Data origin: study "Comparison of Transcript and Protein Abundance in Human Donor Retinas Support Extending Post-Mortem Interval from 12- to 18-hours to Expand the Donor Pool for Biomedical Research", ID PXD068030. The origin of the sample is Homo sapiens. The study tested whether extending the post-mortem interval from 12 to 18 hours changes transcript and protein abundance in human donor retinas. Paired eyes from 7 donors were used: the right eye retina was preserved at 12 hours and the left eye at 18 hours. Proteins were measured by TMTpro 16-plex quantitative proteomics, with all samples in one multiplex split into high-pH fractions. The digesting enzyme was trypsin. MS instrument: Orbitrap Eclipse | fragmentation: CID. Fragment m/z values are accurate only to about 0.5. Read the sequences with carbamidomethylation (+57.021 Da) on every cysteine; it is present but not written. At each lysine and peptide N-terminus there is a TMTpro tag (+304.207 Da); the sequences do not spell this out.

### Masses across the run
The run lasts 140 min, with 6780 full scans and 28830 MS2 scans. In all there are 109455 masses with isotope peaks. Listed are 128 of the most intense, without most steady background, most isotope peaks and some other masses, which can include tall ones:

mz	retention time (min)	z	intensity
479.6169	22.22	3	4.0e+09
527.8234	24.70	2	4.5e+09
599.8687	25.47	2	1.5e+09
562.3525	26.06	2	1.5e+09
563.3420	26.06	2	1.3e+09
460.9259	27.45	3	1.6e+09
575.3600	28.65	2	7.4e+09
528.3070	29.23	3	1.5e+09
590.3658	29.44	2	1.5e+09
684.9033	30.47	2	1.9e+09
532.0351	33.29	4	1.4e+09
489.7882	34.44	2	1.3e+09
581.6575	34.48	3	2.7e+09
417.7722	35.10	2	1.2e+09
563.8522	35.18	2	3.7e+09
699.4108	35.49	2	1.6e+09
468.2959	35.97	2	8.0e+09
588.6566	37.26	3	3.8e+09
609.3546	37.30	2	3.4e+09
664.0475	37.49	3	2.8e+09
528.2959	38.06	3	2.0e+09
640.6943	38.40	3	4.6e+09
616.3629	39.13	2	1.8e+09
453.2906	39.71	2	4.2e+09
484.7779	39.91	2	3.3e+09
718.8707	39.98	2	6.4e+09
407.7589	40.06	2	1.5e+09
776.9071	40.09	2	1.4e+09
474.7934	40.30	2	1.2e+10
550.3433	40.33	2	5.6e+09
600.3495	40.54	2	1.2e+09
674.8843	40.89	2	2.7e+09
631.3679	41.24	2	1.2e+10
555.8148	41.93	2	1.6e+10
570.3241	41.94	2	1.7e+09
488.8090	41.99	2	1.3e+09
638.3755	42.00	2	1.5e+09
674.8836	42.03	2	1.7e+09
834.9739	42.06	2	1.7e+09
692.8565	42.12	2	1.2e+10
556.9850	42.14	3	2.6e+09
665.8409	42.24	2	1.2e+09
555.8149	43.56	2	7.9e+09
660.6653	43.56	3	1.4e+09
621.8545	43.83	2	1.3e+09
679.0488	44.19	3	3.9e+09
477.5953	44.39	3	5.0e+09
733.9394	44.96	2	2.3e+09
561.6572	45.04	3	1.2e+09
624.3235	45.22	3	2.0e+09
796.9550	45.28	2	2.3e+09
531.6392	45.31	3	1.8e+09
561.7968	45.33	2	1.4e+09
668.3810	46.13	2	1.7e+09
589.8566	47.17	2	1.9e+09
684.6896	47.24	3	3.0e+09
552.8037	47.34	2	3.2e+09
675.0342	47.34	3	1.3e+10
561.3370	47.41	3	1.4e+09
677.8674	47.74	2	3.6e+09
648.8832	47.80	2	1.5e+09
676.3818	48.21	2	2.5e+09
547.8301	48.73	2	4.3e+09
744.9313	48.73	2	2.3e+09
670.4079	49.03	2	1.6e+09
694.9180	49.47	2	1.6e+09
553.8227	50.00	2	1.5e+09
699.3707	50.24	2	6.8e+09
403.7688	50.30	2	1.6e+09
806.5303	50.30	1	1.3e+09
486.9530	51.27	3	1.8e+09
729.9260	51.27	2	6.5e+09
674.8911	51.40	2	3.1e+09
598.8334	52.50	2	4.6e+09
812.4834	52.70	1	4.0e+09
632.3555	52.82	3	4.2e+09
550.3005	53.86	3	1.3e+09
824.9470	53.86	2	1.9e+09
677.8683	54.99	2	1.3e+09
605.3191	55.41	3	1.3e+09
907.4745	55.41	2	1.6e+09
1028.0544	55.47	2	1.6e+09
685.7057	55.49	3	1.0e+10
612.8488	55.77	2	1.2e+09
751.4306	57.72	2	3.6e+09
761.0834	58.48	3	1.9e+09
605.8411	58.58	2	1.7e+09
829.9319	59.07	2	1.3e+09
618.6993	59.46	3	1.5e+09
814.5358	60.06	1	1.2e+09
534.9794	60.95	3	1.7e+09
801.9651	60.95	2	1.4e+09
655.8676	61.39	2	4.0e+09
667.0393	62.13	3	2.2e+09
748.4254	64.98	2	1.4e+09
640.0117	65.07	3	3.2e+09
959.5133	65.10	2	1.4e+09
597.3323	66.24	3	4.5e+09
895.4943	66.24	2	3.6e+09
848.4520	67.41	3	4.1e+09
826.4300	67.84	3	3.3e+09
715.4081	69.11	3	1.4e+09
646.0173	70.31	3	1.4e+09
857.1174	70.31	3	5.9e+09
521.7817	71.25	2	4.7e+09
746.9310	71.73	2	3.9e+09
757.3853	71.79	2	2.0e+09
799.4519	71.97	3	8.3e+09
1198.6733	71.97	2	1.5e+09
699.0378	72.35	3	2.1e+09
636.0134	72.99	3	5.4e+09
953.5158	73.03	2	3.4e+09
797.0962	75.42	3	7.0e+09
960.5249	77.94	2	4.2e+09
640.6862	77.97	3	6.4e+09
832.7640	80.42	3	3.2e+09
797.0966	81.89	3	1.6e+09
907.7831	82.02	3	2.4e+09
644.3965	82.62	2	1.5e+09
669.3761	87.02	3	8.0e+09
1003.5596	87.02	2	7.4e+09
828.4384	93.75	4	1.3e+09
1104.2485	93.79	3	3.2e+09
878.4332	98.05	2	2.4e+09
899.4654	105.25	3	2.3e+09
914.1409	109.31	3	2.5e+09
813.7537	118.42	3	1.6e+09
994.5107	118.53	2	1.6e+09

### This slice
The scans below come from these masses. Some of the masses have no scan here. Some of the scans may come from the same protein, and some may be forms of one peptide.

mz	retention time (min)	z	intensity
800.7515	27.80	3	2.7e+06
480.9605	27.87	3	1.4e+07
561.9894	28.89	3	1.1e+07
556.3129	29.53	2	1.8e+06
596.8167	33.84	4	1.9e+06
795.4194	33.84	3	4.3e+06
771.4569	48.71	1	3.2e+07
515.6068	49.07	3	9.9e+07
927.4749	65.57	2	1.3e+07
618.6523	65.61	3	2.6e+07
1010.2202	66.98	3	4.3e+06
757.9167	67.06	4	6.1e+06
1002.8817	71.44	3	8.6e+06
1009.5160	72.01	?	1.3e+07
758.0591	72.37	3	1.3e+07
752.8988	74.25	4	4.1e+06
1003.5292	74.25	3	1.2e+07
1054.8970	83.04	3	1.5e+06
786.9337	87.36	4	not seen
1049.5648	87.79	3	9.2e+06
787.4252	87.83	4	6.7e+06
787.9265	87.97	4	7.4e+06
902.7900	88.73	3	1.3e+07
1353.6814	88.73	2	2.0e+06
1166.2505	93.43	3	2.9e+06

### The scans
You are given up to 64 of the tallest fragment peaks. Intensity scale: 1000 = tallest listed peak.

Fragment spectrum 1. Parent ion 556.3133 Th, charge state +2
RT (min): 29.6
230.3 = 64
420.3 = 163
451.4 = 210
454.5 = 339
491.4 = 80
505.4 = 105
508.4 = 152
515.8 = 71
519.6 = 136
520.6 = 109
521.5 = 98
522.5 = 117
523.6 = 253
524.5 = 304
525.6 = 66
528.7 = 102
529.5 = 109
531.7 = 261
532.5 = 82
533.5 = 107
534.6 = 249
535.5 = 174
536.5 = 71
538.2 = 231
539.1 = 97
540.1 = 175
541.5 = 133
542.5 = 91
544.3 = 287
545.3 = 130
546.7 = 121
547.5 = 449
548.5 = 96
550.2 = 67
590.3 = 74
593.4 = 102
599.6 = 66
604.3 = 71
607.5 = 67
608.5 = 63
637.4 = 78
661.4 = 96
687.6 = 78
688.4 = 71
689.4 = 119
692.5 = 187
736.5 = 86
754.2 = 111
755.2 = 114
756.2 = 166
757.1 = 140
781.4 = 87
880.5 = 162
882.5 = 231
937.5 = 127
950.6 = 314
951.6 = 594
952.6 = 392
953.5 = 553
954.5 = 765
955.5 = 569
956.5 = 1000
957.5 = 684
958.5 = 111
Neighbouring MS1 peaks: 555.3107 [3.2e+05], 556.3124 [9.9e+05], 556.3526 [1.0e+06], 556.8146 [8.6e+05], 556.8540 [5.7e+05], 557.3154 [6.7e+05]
Fragment annotation:
mz,ion
491.4,b2-H2O
547.5,prec-H2O++
637.4,b3
781.4,b5
880.5,b6
937.5,b7
Top candidate: GFQSGVGR [highly likely, 90%]
Protein: Protein AHNAK2 (AHNAK2, Q8IVF2)

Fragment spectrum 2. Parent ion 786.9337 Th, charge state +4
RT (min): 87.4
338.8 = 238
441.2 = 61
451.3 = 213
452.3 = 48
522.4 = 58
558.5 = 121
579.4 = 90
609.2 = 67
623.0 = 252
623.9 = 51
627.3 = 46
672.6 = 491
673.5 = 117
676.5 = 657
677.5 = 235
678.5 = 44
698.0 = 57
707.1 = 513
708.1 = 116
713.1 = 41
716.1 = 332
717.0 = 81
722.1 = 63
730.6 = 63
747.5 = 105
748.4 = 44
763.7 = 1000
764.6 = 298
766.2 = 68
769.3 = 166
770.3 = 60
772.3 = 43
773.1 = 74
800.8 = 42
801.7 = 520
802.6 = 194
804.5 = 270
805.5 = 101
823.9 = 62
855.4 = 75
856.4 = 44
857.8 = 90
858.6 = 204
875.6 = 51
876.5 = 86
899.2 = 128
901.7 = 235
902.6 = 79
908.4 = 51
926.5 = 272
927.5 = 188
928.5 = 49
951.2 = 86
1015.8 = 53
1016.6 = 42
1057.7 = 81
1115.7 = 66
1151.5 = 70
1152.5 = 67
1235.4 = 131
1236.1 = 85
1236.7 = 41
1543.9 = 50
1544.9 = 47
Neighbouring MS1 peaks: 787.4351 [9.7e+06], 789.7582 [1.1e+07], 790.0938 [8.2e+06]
Fragment annotation:
mz,ion
338.8,y4++
451.3,y1
452.3,y1 isotope
522.4,y2
558.5,b8++
579.4,y3
623.0,b9++
672.6,b10++
676.5,y4
677.5,y4 isotope
716.1,b11++
747.5,y5
748.4,y5 isotope
763.7,b12-H2O++
801.7,y13++
804.5,b5
805.5,b5 isotope
855.4,b14-H2O++
857.8,y14++
876.5,y6
901.7,y15++
951.2,y16++
1015.8,y17++
1016.6,b7
1115.7,b8
1235.4,b21++
1543.9,b12
1544.9,b12 isotope
Top candidate: VEVTAPDVEVSLPSVEVDVEAPGAK [almost certain, 99%]
Protein: Protein AHNAK2 (AHNAK2, Q8IVF2)

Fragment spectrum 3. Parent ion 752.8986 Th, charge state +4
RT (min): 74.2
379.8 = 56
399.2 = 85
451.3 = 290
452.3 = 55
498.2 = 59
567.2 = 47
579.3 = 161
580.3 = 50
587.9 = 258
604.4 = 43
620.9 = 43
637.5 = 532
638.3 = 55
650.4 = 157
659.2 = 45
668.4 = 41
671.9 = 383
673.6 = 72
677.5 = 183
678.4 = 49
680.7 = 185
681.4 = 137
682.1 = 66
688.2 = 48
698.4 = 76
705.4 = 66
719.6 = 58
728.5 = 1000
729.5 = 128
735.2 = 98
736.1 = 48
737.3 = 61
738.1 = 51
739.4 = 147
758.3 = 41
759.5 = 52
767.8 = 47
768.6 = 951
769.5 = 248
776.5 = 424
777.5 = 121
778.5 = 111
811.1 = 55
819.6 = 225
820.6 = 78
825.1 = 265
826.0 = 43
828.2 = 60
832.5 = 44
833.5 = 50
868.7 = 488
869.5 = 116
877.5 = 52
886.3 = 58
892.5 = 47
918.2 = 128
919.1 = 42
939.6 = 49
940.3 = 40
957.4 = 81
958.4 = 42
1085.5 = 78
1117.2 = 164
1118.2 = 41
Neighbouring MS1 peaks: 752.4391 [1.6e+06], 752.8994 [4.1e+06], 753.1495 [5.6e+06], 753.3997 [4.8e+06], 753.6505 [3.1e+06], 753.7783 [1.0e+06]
Fragment annotation:
mz,ion
451.3,y1
452.3,y1 isotope
579.3,y2
580.3,y2 isotope
587.9,b9++
604.4,b3
637.5,b10++
650.4,y3
671.9,b11-H2O++
680.7,b11++
705.4,b4
728.5,b12-H2O++
768.6,y11++
776.5,b5
777.5,b5 isotope
778.5,y4
825.1,y12++
868.7,y13++
877.5,y5
918.2,y14++
1117.2,y18++
Top candidate: AEVTAPDGEVSLPSMEVDVQAQK [almost certain, 99%]
Protein: Protein AHNAK2 (AHNAK2, Q8IVF2)

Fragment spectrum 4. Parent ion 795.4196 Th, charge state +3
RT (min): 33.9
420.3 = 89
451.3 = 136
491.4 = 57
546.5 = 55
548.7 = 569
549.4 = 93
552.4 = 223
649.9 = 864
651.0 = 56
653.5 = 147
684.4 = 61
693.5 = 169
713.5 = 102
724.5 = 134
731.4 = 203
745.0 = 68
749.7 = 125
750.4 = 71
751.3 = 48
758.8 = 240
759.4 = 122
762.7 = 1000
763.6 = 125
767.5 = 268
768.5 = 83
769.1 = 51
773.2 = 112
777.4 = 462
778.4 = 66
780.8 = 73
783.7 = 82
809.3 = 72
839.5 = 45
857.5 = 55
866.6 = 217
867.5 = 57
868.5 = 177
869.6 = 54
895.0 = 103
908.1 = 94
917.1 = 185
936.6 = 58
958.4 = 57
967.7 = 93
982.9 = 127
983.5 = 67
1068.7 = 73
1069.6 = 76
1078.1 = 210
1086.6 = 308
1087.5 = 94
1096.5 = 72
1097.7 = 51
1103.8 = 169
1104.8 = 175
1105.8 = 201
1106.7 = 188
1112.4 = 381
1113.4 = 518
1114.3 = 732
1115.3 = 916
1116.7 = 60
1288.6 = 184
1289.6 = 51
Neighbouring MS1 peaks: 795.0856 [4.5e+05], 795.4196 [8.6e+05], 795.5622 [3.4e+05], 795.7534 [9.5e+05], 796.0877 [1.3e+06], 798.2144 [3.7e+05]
Fragment annotation:
mz,ion
420.3,b1
451.3,y1
548.7,b4++
552.4,y2
649.9,b6++
653.5,y3
684.4,b7-H2O++
693.5,b7++ or y10-H2O++
758.8,b8++
767.5,y4
768.5,y4 isotope
857.5,b10-H2O++
866.6,b10++
868.5,y5
869.6,y5 isotope
908.1,b11-H2O++
917.1,b11++
967.7,b12++
982.9,y12++
1069.6,y7-NH3
1086.6,y7
1087.5,y7 isotope
1096.5,b4
1288.6,y9
1289.6,y9 isotope
Top candidate: DKEDSDSMTNTTK [almost certain, 99%]
Protein: Protein AHNAK2 (AHNAK2, Q8IVF2)

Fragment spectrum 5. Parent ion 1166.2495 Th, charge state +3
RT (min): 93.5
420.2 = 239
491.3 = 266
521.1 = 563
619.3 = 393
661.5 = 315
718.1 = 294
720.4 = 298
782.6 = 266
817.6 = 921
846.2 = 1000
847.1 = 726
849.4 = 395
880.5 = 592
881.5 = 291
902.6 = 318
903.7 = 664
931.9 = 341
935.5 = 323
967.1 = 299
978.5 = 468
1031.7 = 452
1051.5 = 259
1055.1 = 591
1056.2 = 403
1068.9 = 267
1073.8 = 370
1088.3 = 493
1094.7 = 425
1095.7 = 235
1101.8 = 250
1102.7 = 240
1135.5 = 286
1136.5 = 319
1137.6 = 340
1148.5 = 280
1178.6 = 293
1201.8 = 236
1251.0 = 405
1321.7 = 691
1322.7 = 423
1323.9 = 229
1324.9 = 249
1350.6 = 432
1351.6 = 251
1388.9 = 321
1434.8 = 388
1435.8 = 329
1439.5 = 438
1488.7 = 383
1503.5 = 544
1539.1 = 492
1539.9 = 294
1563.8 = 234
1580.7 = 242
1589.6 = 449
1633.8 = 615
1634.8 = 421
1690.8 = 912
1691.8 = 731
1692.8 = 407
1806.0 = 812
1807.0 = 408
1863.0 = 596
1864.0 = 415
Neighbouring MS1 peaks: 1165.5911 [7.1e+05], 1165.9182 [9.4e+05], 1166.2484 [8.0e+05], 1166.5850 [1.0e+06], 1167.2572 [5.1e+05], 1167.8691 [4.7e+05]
Fragment annotation:
mz,ion
420.2,y4
491.3,y5
619.3,y7
661.5,b11++
718.1,b12++
720.4,y8
782.6,b13++
817.6,y16++
846.2,y17++
849.4,y9
902.6,y18++
903.7,b15++
931.9,b16++
967.1,y19++
978.5,y10
1031.7,y20++
1073.8,b18++
1088.3,y21++
1094.7,b8
1095.7,b8 isotope
1137.6,y22++
1178.6,y12
1201.8,y24++
1321.7,b11
1322.7,b11 isotope
1350.6,y14
1351.6,y14 isotope
1388.9,b24++
1434.8,b12
1435.8,b12 isotope
1439.5,b25++
1503.5,b27++
1539.1,b28++
1563.8,b13
1580.7,b29-H2O++ or b29-NH3++
1589.6,b29++
1633.8,y16
1634.8,y16 isotope
1690.8,y17
1691.8,y17 isotope
1806.0,b15
1807.0,b15 isotope
1863.0,b16
1864.0,b16 isotope
Top candidate: GFQ[+0.9840]SGVGRAGVLEELGPWGDSLEETGAATGSR isolated at M+1 [highly likely, 90%]
Protein: Protein AHNAK2 (AHNAK2, Q8IVF2)

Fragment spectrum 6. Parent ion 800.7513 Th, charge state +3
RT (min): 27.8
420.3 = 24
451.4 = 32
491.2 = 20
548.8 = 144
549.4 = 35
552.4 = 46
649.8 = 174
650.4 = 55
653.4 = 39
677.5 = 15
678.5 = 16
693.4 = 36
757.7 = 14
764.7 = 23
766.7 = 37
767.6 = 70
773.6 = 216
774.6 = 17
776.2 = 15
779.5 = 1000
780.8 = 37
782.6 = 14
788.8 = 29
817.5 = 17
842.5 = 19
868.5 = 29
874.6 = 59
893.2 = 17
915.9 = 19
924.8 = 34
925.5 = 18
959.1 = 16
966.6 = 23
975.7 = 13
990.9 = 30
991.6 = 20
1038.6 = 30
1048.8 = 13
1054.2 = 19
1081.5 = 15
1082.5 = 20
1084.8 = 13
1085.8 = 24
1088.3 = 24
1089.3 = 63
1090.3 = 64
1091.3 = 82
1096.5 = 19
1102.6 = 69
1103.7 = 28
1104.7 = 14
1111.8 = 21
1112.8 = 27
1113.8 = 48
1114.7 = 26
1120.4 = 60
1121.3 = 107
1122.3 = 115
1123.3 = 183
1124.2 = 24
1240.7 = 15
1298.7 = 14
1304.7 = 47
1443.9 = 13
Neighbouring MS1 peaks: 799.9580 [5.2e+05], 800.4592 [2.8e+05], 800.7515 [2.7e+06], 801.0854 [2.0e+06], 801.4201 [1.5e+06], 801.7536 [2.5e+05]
Relative to scan 4, the neutral mass is about 16.00 Da heavier. Recurring here: that scan's b1, b4++, b6++, y1, y2, y3, y4 and y5. Shifted by that mass, divided by the ion's charge: that scan's b10++ to 874.6, y7 to 1102.6, y9 to 1304.7.
Fragment annotation:
mz,ion
420.3,b1
451.4,y1
548.8,b4++
552.4,y2
649.8,b6++
653.4,y3
693.4,b7++
767.6,y4
868.5,y5
874.6,b10++
966.6,b12-H2O++
1102.6,y7
1103.7,y7 isotope
1298.7,b6
1304.7,y9
Top candidate: DKEDSDSM[+15.9949]TNTTK [almost certain, 99%]
Protein: Protein AHNAK2 (AHNAK2, Q8IVF2)

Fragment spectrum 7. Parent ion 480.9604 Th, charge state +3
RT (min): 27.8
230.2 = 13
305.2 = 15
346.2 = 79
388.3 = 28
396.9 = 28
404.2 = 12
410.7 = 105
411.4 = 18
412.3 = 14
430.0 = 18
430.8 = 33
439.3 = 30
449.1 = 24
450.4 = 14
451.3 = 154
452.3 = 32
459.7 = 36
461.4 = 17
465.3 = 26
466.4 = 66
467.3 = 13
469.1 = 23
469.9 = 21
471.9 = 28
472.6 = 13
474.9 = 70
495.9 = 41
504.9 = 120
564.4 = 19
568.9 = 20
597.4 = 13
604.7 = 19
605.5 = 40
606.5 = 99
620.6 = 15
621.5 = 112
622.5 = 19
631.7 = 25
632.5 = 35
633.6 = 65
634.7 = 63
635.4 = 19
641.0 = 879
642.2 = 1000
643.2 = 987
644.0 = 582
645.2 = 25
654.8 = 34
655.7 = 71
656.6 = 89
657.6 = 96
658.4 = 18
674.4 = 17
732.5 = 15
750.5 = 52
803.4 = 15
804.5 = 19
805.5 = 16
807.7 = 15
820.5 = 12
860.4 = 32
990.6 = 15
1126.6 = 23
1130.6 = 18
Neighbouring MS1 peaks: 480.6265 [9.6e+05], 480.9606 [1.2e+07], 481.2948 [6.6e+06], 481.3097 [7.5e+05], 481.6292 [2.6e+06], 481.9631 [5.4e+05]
Fragment annotation:
mz,ion
346.2,b3++
410.7,b4++
439.3,b5++
451.3,y1
452.3,y1 isotope
495.9,b6++
621.5,y3
622.5,y3 isotope
750.5,y4
860.4,b5-NH3
Top candidate: RTEEGLK [highly likely, 90%]
Protein: Protein AHNAK2 (AHNAK2, Q8IVF2)

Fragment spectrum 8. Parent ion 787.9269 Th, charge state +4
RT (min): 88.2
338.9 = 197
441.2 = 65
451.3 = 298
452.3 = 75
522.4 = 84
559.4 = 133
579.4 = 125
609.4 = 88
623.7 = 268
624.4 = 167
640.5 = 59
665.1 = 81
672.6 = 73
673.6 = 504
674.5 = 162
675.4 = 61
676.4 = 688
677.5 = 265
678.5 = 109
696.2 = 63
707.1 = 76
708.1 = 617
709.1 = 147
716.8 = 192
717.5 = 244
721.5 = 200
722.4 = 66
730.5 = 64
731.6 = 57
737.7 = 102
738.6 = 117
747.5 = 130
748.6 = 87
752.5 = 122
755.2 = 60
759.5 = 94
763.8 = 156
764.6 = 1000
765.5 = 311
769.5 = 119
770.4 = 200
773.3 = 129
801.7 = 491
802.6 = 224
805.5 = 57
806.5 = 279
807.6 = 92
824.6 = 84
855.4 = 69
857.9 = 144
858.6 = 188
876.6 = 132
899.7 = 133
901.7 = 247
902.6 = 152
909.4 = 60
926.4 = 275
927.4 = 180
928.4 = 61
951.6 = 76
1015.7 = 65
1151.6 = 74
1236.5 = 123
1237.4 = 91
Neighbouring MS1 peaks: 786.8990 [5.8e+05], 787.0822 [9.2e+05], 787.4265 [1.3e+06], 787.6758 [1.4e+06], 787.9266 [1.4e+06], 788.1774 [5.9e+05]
Fragment annotation:
mz,ion
338.9,y4++
451.3,y1
452.3,y1 isotope
522.4,y2
579.4,y3
673.6,b10++
676.4,y4
677.5,y4 isotope
730.5,y5-NH3
747.5,y5
764.6,b12-H2O++
773.3,b12++
801.7,y13++
806.5,b5
807.6,b5 isotope
857.9,y14++
876.6,y6
901.7,y15++
1015.7,y17++
1236.5,b21++
Top candidate: AEVMAPDVEVSLPSVEVDVEAPGAK isolated at M+2 [almost certain, 99%]
Protein: Protein AHNAK2 (AHNAK2, Q8IVF2)

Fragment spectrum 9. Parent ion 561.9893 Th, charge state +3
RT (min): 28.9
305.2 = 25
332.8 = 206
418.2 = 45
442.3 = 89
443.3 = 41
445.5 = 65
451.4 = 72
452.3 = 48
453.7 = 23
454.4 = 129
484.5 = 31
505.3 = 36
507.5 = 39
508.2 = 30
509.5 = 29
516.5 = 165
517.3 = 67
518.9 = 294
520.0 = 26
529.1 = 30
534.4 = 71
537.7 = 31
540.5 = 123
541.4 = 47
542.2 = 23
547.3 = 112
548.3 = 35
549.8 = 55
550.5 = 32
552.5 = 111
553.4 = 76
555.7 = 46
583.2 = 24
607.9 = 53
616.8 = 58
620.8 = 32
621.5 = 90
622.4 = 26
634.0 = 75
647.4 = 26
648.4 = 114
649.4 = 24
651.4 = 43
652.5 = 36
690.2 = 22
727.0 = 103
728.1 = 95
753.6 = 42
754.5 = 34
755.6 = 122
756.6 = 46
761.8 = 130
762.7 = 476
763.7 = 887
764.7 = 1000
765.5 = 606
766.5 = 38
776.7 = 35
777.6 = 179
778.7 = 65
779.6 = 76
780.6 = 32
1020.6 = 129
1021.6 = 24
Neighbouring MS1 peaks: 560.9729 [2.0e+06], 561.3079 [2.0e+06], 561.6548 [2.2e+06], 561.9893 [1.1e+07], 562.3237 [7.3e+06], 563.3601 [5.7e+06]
Fragment annotation:
mz,ion
332.8,y3++
418.2,b1
454.4,y5++
518.9,y6++
634.0,y8++
648.4,b3
649.4,b3 isotope
727.0,b7++
755.6,b8++
777.6,b4
778.7,b4 isotope
779.6,y4
780.6,y4 isotope
1020.6,b6
1021.6,b6 isotope
Top candidate: ITEEQDKGR [almost certain, 99%]
Protein: Protein AHNAK2 (AHNAK2, Q8IVF2)

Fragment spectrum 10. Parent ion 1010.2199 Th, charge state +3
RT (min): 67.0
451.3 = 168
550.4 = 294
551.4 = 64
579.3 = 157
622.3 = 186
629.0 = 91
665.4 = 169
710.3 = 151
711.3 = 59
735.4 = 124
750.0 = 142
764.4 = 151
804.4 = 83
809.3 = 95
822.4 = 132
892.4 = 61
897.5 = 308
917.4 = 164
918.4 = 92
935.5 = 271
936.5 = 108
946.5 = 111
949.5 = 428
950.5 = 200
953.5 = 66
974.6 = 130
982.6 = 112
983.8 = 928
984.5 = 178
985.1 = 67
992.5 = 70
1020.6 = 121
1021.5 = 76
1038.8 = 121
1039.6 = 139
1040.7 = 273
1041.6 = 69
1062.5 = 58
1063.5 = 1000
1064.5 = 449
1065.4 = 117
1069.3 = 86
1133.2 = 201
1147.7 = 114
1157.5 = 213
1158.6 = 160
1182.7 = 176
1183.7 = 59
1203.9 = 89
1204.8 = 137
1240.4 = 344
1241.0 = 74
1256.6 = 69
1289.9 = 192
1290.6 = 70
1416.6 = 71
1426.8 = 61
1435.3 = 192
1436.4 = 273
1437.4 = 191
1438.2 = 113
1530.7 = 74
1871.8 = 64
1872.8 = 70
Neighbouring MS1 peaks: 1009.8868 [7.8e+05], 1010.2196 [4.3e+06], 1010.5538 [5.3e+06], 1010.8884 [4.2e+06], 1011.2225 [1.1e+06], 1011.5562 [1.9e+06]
Fragment annotation:
mz,ion
451.3,y1
550.4,y2
551.4,y2 isotope
579.3,y8++
622.3,b3
629.0,y9++
665.4,y3
735.4,b4
750.0,y11++
764.4,y4
804.4,b5-H2O
822.4,b5
892.4,y5
917.4,b6-H2O
918.4,b6-H2O isotope
935.5,b6
949.5,y6
950.5,y6 isotope
974.6,y16-H2O++
983.8,y16++
1020.6,y7
1021.5,y7 isotope
1040.7,b17++
1063.5,b7
1064.5,b7 isotope
1069.3,b18++
1133.2,b19++
1147.7,y19++
1157.5,y8
1158.6,y8 isotope
1182.7,b20++
1240.4,b21++
1256.6,y9
1289.9,b22++
1530.7,b12
1871.8,b15
1872.8,b15 isotope
Top candidate: TTDLSIQPPSADLEVHAGQVDVK [almost certain, 99%]
Protein: Protein AHNAK2 (AHNAK2, Q8IVF2)

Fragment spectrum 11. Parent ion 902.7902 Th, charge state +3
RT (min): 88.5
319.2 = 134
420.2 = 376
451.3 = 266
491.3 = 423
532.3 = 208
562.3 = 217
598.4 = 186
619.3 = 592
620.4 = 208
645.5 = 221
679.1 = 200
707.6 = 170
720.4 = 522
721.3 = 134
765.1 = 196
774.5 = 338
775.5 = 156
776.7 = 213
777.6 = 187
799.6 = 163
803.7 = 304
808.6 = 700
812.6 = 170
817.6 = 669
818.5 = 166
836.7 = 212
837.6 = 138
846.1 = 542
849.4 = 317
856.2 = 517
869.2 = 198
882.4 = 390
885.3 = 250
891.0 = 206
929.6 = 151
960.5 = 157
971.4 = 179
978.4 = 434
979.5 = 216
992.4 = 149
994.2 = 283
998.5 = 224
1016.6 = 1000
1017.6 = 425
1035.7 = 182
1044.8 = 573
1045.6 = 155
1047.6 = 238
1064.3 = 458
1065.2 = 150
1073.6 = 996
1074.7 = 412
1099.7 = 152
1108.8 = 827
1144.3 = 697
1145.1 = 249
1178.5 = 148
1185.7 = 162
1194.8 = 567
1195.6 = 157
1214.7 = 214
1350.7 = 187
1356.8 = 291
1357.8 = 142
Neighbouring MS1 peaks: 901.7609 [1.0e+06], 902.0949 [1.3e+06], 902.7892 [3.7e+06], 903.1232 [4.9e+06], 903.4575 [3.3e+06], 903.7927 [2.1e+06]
Fragment annotation:
mz,ion
319.2,y3
420.2,y4
491.3,y5
532.3,b3
562.3,y6
619.3,y7
620.4,y7 isotope
645.5,b4
679.1,b10++
720.4,y8
721.3,y8 isotope
765.1,b12++
774.5,b5
775.5,b5 isotope
799.6,b13-H2O++
808.6,b13++
817.6,y16++
846.1,y17++
849.4,y9
856.2,b14-H2O++
929.6,b15++
960.5,y10-H2O
978.4,y10
979.5,y10 isotope
994.2,b16++
998.5,b7-H2O
1016.6,b7
1017.6,b7 isotope
1035.7,b17-H2O++
1044.8,b17++
1064.3,b18-H2O++
1073.6,b8
1074.7,b8 isotope
1099.7,b19-H2O++
1108.8,b19++
1144.3,b20++
1178.5,y12
1185.7,b21-H2O++
1194.8,b21++
1350.7,y14
1356.8,b10
1357.8,b10 isotope
Top candidate: AGVLEELGPWGDSLEETGAATGSR [almost certain, 99%]
Protein: Protein AHNAK2 (AHNAK2, Q8IVF2)

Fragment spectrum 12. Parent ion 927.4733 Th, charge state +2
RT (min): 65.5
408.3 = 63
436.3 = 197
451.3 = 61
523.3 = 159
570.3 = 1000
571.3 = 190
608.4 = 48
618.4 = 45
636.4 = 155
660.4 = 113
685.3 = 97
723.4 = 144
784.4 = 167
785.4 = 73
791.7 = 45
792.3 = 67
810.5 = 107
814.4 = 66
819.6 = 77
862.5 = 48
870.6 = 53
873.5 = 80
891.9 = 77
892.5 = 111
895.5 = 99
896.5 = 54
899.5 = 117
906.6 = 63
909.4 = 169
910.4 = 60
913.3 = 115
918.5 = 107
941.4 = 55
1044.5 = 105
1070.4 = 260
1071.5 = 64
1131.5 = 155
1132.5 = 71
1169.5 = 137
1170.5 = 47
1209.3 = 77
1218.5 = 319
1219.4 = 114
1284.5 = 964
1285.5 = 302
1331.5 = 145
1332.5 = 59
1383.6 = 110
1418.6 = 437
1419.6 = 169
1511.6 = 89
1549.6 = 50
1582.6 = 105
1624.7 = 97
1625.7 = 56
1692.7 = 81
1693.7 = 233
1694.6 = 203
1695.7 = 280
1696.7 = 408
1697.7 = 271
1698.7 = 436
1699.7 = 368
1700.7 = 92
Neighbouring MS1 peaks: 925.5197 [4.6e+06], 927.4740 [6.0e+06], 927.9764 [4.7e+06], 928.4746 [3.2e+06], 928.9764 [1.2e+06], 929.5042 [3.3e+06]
Fragment annotation:
mz,ion
408.3,a1
436.3,b1
523.3,b2
570.3,y5
571.3,y5 isotope
608.4,a3
618.4,b3-H2O
636.4,b3
685.3,y6
723.4,b4
784.4,y7
785.4,y7 isotope
792.3,b5-H2O
810.5,b5
895.5,y8-H2O
896.5,y8-H2O isotope
913.3,y8 or a6
918.5,prec-H2O++
941.4,b6
1044.5,y9
1070.4,b7
1071.5,b7 isotope
1131.5,y10
1132.5,y10 isotope
1169.5,b8
1170.5,b8 isotope
1218.5,y11
1219.4,y11 isotope
1284.5,b9
1285.5,b9 isotope
1331.5,y12
1332.5,y12 isotope
1383.6,b10
1418.6,y13
1419.6,y13 isotope
1511.6,b11
Top candidate: MSLSSMEVDVQAPR [almost certain, 99%]
Protein: Protein AHNAK2 (AHNAK2, Q8IVF2)

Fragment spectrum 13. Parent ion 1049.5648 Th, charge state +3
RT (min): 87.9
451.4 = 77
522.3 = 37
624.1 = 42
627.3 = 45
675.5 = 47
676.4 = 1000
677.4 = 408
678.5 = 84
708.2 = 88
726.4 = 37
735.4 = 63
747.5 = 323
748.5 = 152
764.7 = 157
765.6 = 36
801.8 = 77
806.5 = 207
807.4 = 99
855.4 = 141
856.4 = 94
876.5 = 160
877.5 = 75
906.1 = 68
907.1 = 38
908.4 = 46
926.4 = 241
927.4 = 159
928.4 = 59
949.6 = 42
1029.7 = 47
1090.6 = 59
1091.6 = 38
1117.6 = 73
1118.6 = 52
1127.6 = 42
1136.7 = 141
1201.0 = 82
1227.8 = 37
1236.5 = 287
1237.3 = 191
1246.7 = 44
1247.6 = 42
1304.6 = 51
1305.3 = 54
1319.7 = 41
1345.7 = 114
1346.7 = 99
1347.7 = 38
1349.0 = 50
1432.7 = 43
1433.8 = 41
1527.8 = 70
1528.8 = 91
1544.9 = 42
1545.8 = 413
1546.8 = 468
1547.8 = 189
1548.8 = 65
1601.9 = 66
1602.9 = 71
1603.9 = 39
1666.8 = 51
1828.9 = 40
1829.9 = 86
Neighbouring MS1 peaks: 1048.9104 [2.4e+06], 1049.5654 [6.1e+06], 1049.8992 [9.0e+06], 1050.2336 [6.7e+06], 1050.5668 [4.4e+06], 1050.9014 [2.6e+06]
Fragment annotation:
mz,ion
451.4,y1
522.3,y2
676.4,y4
677.4,y4 isotope
735.4,b4
747.5,y5
748.5,y5 isotope
764.7,b12-H2O++
806.5,b5
807.4,b5 isotope
876.5,y6
877.5,y6 isotope
906.1,b15-H2O++
1090.6,y8
1091.6,y8 isotope
1117.6,b8
1118.6,b8 isotope
1201.0,b20++
1236.5,b21++
1246.7,b9
1247.6,b9 isotope
1345.7,b10
1346.7,b10 isotope
1432.7,b11
1433.8,b11 isotope
1527.8,b12-H2O
1545.8,b12
1546.8,b12 isotope
1601.9,y13
1602.9,y13 isotope
1828.9,b15
Top candidate: AEVMAPDVEVSLPSVEVDVEAPGAK [almost certain, 99%]
Protein: Protein AHNAK2 (AHNAK2, Q8IVF2)

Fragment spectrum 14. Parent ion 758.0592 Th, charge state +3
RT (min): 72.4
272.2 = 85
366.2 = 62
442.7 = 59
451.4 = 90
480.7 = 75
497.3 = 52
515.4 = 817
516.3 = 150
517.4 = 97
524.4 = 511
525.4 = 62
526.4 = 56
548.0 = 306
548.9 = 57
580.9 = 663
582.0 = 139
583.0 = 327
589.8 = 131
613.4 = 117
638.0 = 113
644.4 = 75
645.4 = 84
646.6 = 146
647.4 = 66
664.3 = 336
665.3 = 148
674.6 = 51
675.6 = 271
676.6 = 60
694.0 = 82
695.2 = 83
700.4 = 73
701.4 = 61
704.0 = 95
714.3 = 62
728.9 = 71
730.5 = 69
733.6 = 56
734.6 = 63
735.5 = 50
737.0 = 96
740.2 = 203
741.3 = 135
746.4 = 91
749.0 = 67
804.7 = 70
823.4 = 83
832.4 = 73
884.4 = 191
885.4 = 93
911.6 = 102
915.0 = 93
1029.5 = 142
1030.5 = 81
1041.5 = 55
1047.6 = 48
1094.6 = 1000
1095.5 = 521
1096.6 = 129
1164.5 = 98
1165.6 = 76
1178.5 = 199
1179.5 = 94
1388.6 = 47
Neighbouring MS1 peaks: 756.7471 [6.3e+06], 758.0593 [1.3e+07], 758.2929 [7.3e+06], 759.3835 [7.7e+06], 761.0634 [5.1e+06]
Fragment annotation:
mz,ion
272.2,y2
442.7,y8++
515.4,b2-H2O
516.3,b2-H2O isotope
524.4,b7++
548.0,y10++
589.8,b8++
613.4,y11++
664.3,b3
665.3,b3 isotope
695.2,b10++
734.6,b11-H2O++
832.4,b5
884.4,y8
885.4,y8 isotope
915.0,b14++
1029.5,b7-H2O
1047.6,b7
1094.6,y10
1095.5,y10 isotope
1178.5,b8
1179.5,b8 isotope
1388.6,b10
Top candidate: EVMPAQSMPLPTELGDPR [highly likely, 90%]
Protein: Protein AHNAK2 (AHNAK2, Q8IVF2)

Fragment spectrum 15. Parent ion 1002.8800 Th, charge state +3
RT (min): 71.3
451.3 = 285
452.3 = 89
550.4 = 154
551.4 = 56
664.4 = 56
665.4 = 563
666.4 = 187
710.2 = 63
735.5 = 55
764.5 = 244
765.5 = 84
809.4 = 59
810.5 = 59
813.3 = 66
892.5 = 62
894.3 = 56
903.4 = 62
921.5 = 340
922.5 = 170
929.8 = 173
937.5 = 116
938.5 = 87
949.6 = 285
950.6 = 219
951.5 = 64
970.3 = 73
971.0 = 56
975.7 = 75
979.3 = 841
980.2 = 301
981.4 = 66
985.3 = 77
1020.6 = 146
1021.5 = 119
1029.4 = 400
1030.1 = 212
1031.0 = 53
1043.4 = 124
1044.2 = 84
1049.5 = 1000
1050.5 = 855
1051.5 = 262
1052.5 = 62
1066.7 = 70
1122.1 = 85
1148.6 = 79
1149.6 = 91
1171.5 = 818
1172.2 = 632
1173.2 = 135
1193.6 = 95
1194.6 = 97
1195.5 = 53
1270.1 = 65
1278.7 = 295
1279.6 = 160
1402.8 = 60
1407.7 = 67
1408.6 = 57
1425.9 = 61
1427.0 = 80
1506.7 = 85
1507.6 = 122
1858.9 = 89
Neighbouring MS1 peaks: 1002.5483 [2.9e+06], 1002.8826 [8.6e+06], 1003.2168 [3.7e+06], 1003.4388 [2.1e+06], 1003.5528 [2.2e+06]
Fragment annotation:
mz,ion
451.3,y1
452.3,y1 isotope
550.4,y2
551.4,y2 isotope
665.4,y3
666.4,y3 isotope
735.5,b4
764.5,y4
765.5,y4 isotope
892.5,y5
903.4,b6-H2O
921.5,b6
922.5,b6 isotope
949.6,y6
950.6,y6 isotope
979.3,y16++
1020.6,y7
1021.5,y7 isotope
1029.4,b17++
1043.4,y17++
1049.5,b18-H2O++
1122.1,b19++
1148.6,y8
1171.5,b20++
1193.6,y20++
1278.7,b22++
1402.8,b11
1858.9,b15
Top candidate: TTDLSVQ[+0.9840]PPSADLEVQAGQVDVK [highly likely, 90%]
Protein: Protein AHNAK2 (AHNAK2, Q8IVF2)

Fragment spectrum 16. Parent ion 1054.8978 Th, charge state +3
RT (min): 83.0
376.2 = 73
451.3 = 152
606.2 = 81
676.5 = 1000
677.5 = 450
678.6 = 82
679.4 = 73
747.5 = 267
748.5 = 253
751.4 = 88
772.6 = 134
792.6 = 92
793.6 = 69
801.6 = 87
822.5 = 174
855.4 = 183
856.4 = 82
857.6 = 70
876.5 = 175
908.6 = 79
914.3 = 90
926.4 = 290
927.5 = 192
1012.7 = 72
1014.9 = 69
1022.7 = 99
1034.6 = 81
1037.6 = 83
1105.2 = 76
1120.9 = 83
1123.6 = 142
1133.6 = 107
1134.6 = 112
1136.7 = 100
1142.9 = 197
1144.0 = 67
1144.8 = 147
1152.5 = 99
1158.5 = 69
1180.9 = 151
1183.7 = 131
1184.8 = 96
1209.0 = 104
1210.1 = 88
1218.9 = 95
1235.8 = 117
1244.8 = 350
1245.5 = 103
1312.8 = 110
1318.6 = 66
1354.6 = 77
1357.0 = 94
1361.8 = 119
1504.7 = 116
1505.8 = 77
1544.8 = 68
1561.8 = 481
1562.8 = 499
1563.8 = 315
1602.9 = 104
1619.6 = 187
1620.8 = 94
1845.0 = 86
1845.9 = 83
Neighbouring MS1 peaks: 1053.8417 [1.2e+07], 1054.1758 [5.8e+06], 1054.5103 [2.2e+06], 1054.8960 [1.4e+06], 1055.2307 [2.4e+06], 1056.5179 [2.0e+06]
Compared with scan 13, the neutral mass is about 16.00 Da heavier. Recurring here: scan 13's y1, y4, y5 and y6. Shifted by that mass: that scan's b4 to 751.4, b5 to 822.5, b8 to 1133.6, b10 to 1361.8, b12 to 1561.8.
Fragment annotation:
mz,ion
376.2,b1
451.3,y1
676.5,y4
677.5,y4 isotope
747.5,y5
751.4,b4
772.6,b12-H2O++
792.6,y13-H2O++
801.6,y13++
822.5,b5
876.5,y6
1034.6,b7
1133.6,b8
1209.0,b20++
1357.0,b24++
1361.8,b10
1504.7,y12
1505.8,y12 isotope
1561.8,b12
1562.8,b12 isotope
1845.0,b15
1845.9,b15 isotope
Top candidate: AEVM[+15.9949]APDVEVSLPSVEVDVEAPGAK [almost certain, 99%]
Protein: Protein AHNAK2 (AHNAK2, Q8IVF2)

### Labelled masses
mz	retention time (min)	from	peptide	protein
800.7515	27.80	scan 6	DKEDSDSM[+15.9949]TNTTK	AHNAK2
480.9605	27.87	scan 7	RTEEGLK	AHNAK2
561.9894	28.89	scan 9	ITEEQDKGR	AHNAK2
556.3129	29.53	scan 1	GFQSGVGR	AHNAK2
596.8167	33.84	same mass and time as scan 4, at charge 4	DKEDSDSMTNTTK	AHNAK2
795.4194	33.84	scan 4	DKEDSDSMTNTTK	AHNAK2
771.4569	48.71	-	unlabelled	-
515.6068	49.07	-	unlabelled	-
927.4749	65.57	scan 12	MSLSSMEVDVQAPR	AHNAK2
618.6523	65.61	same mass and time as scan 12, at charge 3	MSLSSMEVDVQAPR	AHNAK2
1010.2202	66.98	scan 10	TTDLSIQPPSADLEVHAGQVDVK	AHNAK2
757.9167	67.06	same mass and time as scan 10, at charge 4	TTDLSIQPPSADLEVHAGQVDVK	AHNAK2
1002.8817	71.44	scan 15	TTDLSVQ[+0.9840]PPSADLEVQAGQVDVK	AHNAK2
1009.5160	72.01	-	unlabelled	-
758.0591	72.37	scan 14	EVMPAQSMPLPTELGDPR	AHNAK2
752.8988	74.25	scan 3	AEVTAPDGEVSLPSMEVDVQAQK	AHNAK2
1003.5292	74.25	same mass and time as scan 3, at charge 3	AEVTAPDGEVSLPSMEVDVQAQK	AHNAK2
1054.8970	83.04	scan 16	AEVM[+15.9949]APDVEVSLPSVEVDVEAPGAK	AHNAK2
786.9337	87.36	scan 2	VEVTAPDVEVSLPSVEVDVEAPGAK	AHNAK2
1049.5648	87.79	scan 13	AEVMAPDVEVSLPSVEVDVEAPGAK	AHNAK2
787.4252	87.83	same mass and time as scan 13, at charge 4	AEVMAPDVEVSLPSVEVDVEAPGAK	AHNAK2
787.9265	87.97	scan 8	AEVMAPDVEVSLPSVEVDVEAPGAK isolated at M+2	AHNAK2
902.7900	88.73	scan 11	AGVLEELGPWGDSLEETGAATGSR	AHNAK2
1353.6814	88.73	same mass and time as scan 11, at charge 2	AGVLEELGPWGDSLEETGAATGSR	AHNAK2
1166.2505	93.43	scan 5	GFQ[+0.9840]SGVGRAGVLEELGPWGDSLEETGAATGSR isolated at M+1	AHNAK2

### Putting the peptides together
- Scans 1, 2, 3, 4, 5, 6, 7, 8, 9, 10, 11, 12, 13, 14, 15 and 16: 13 peptides of Protein AHNAK2 (AHNAK2, Q8IVF2). These scans cover residues 345-376, 386-403, 565-573, 628-647, 794-807, 950-972, 1208-1230, 1445-1469, 1775-1799 and 2363-2385 of its 5795 residues.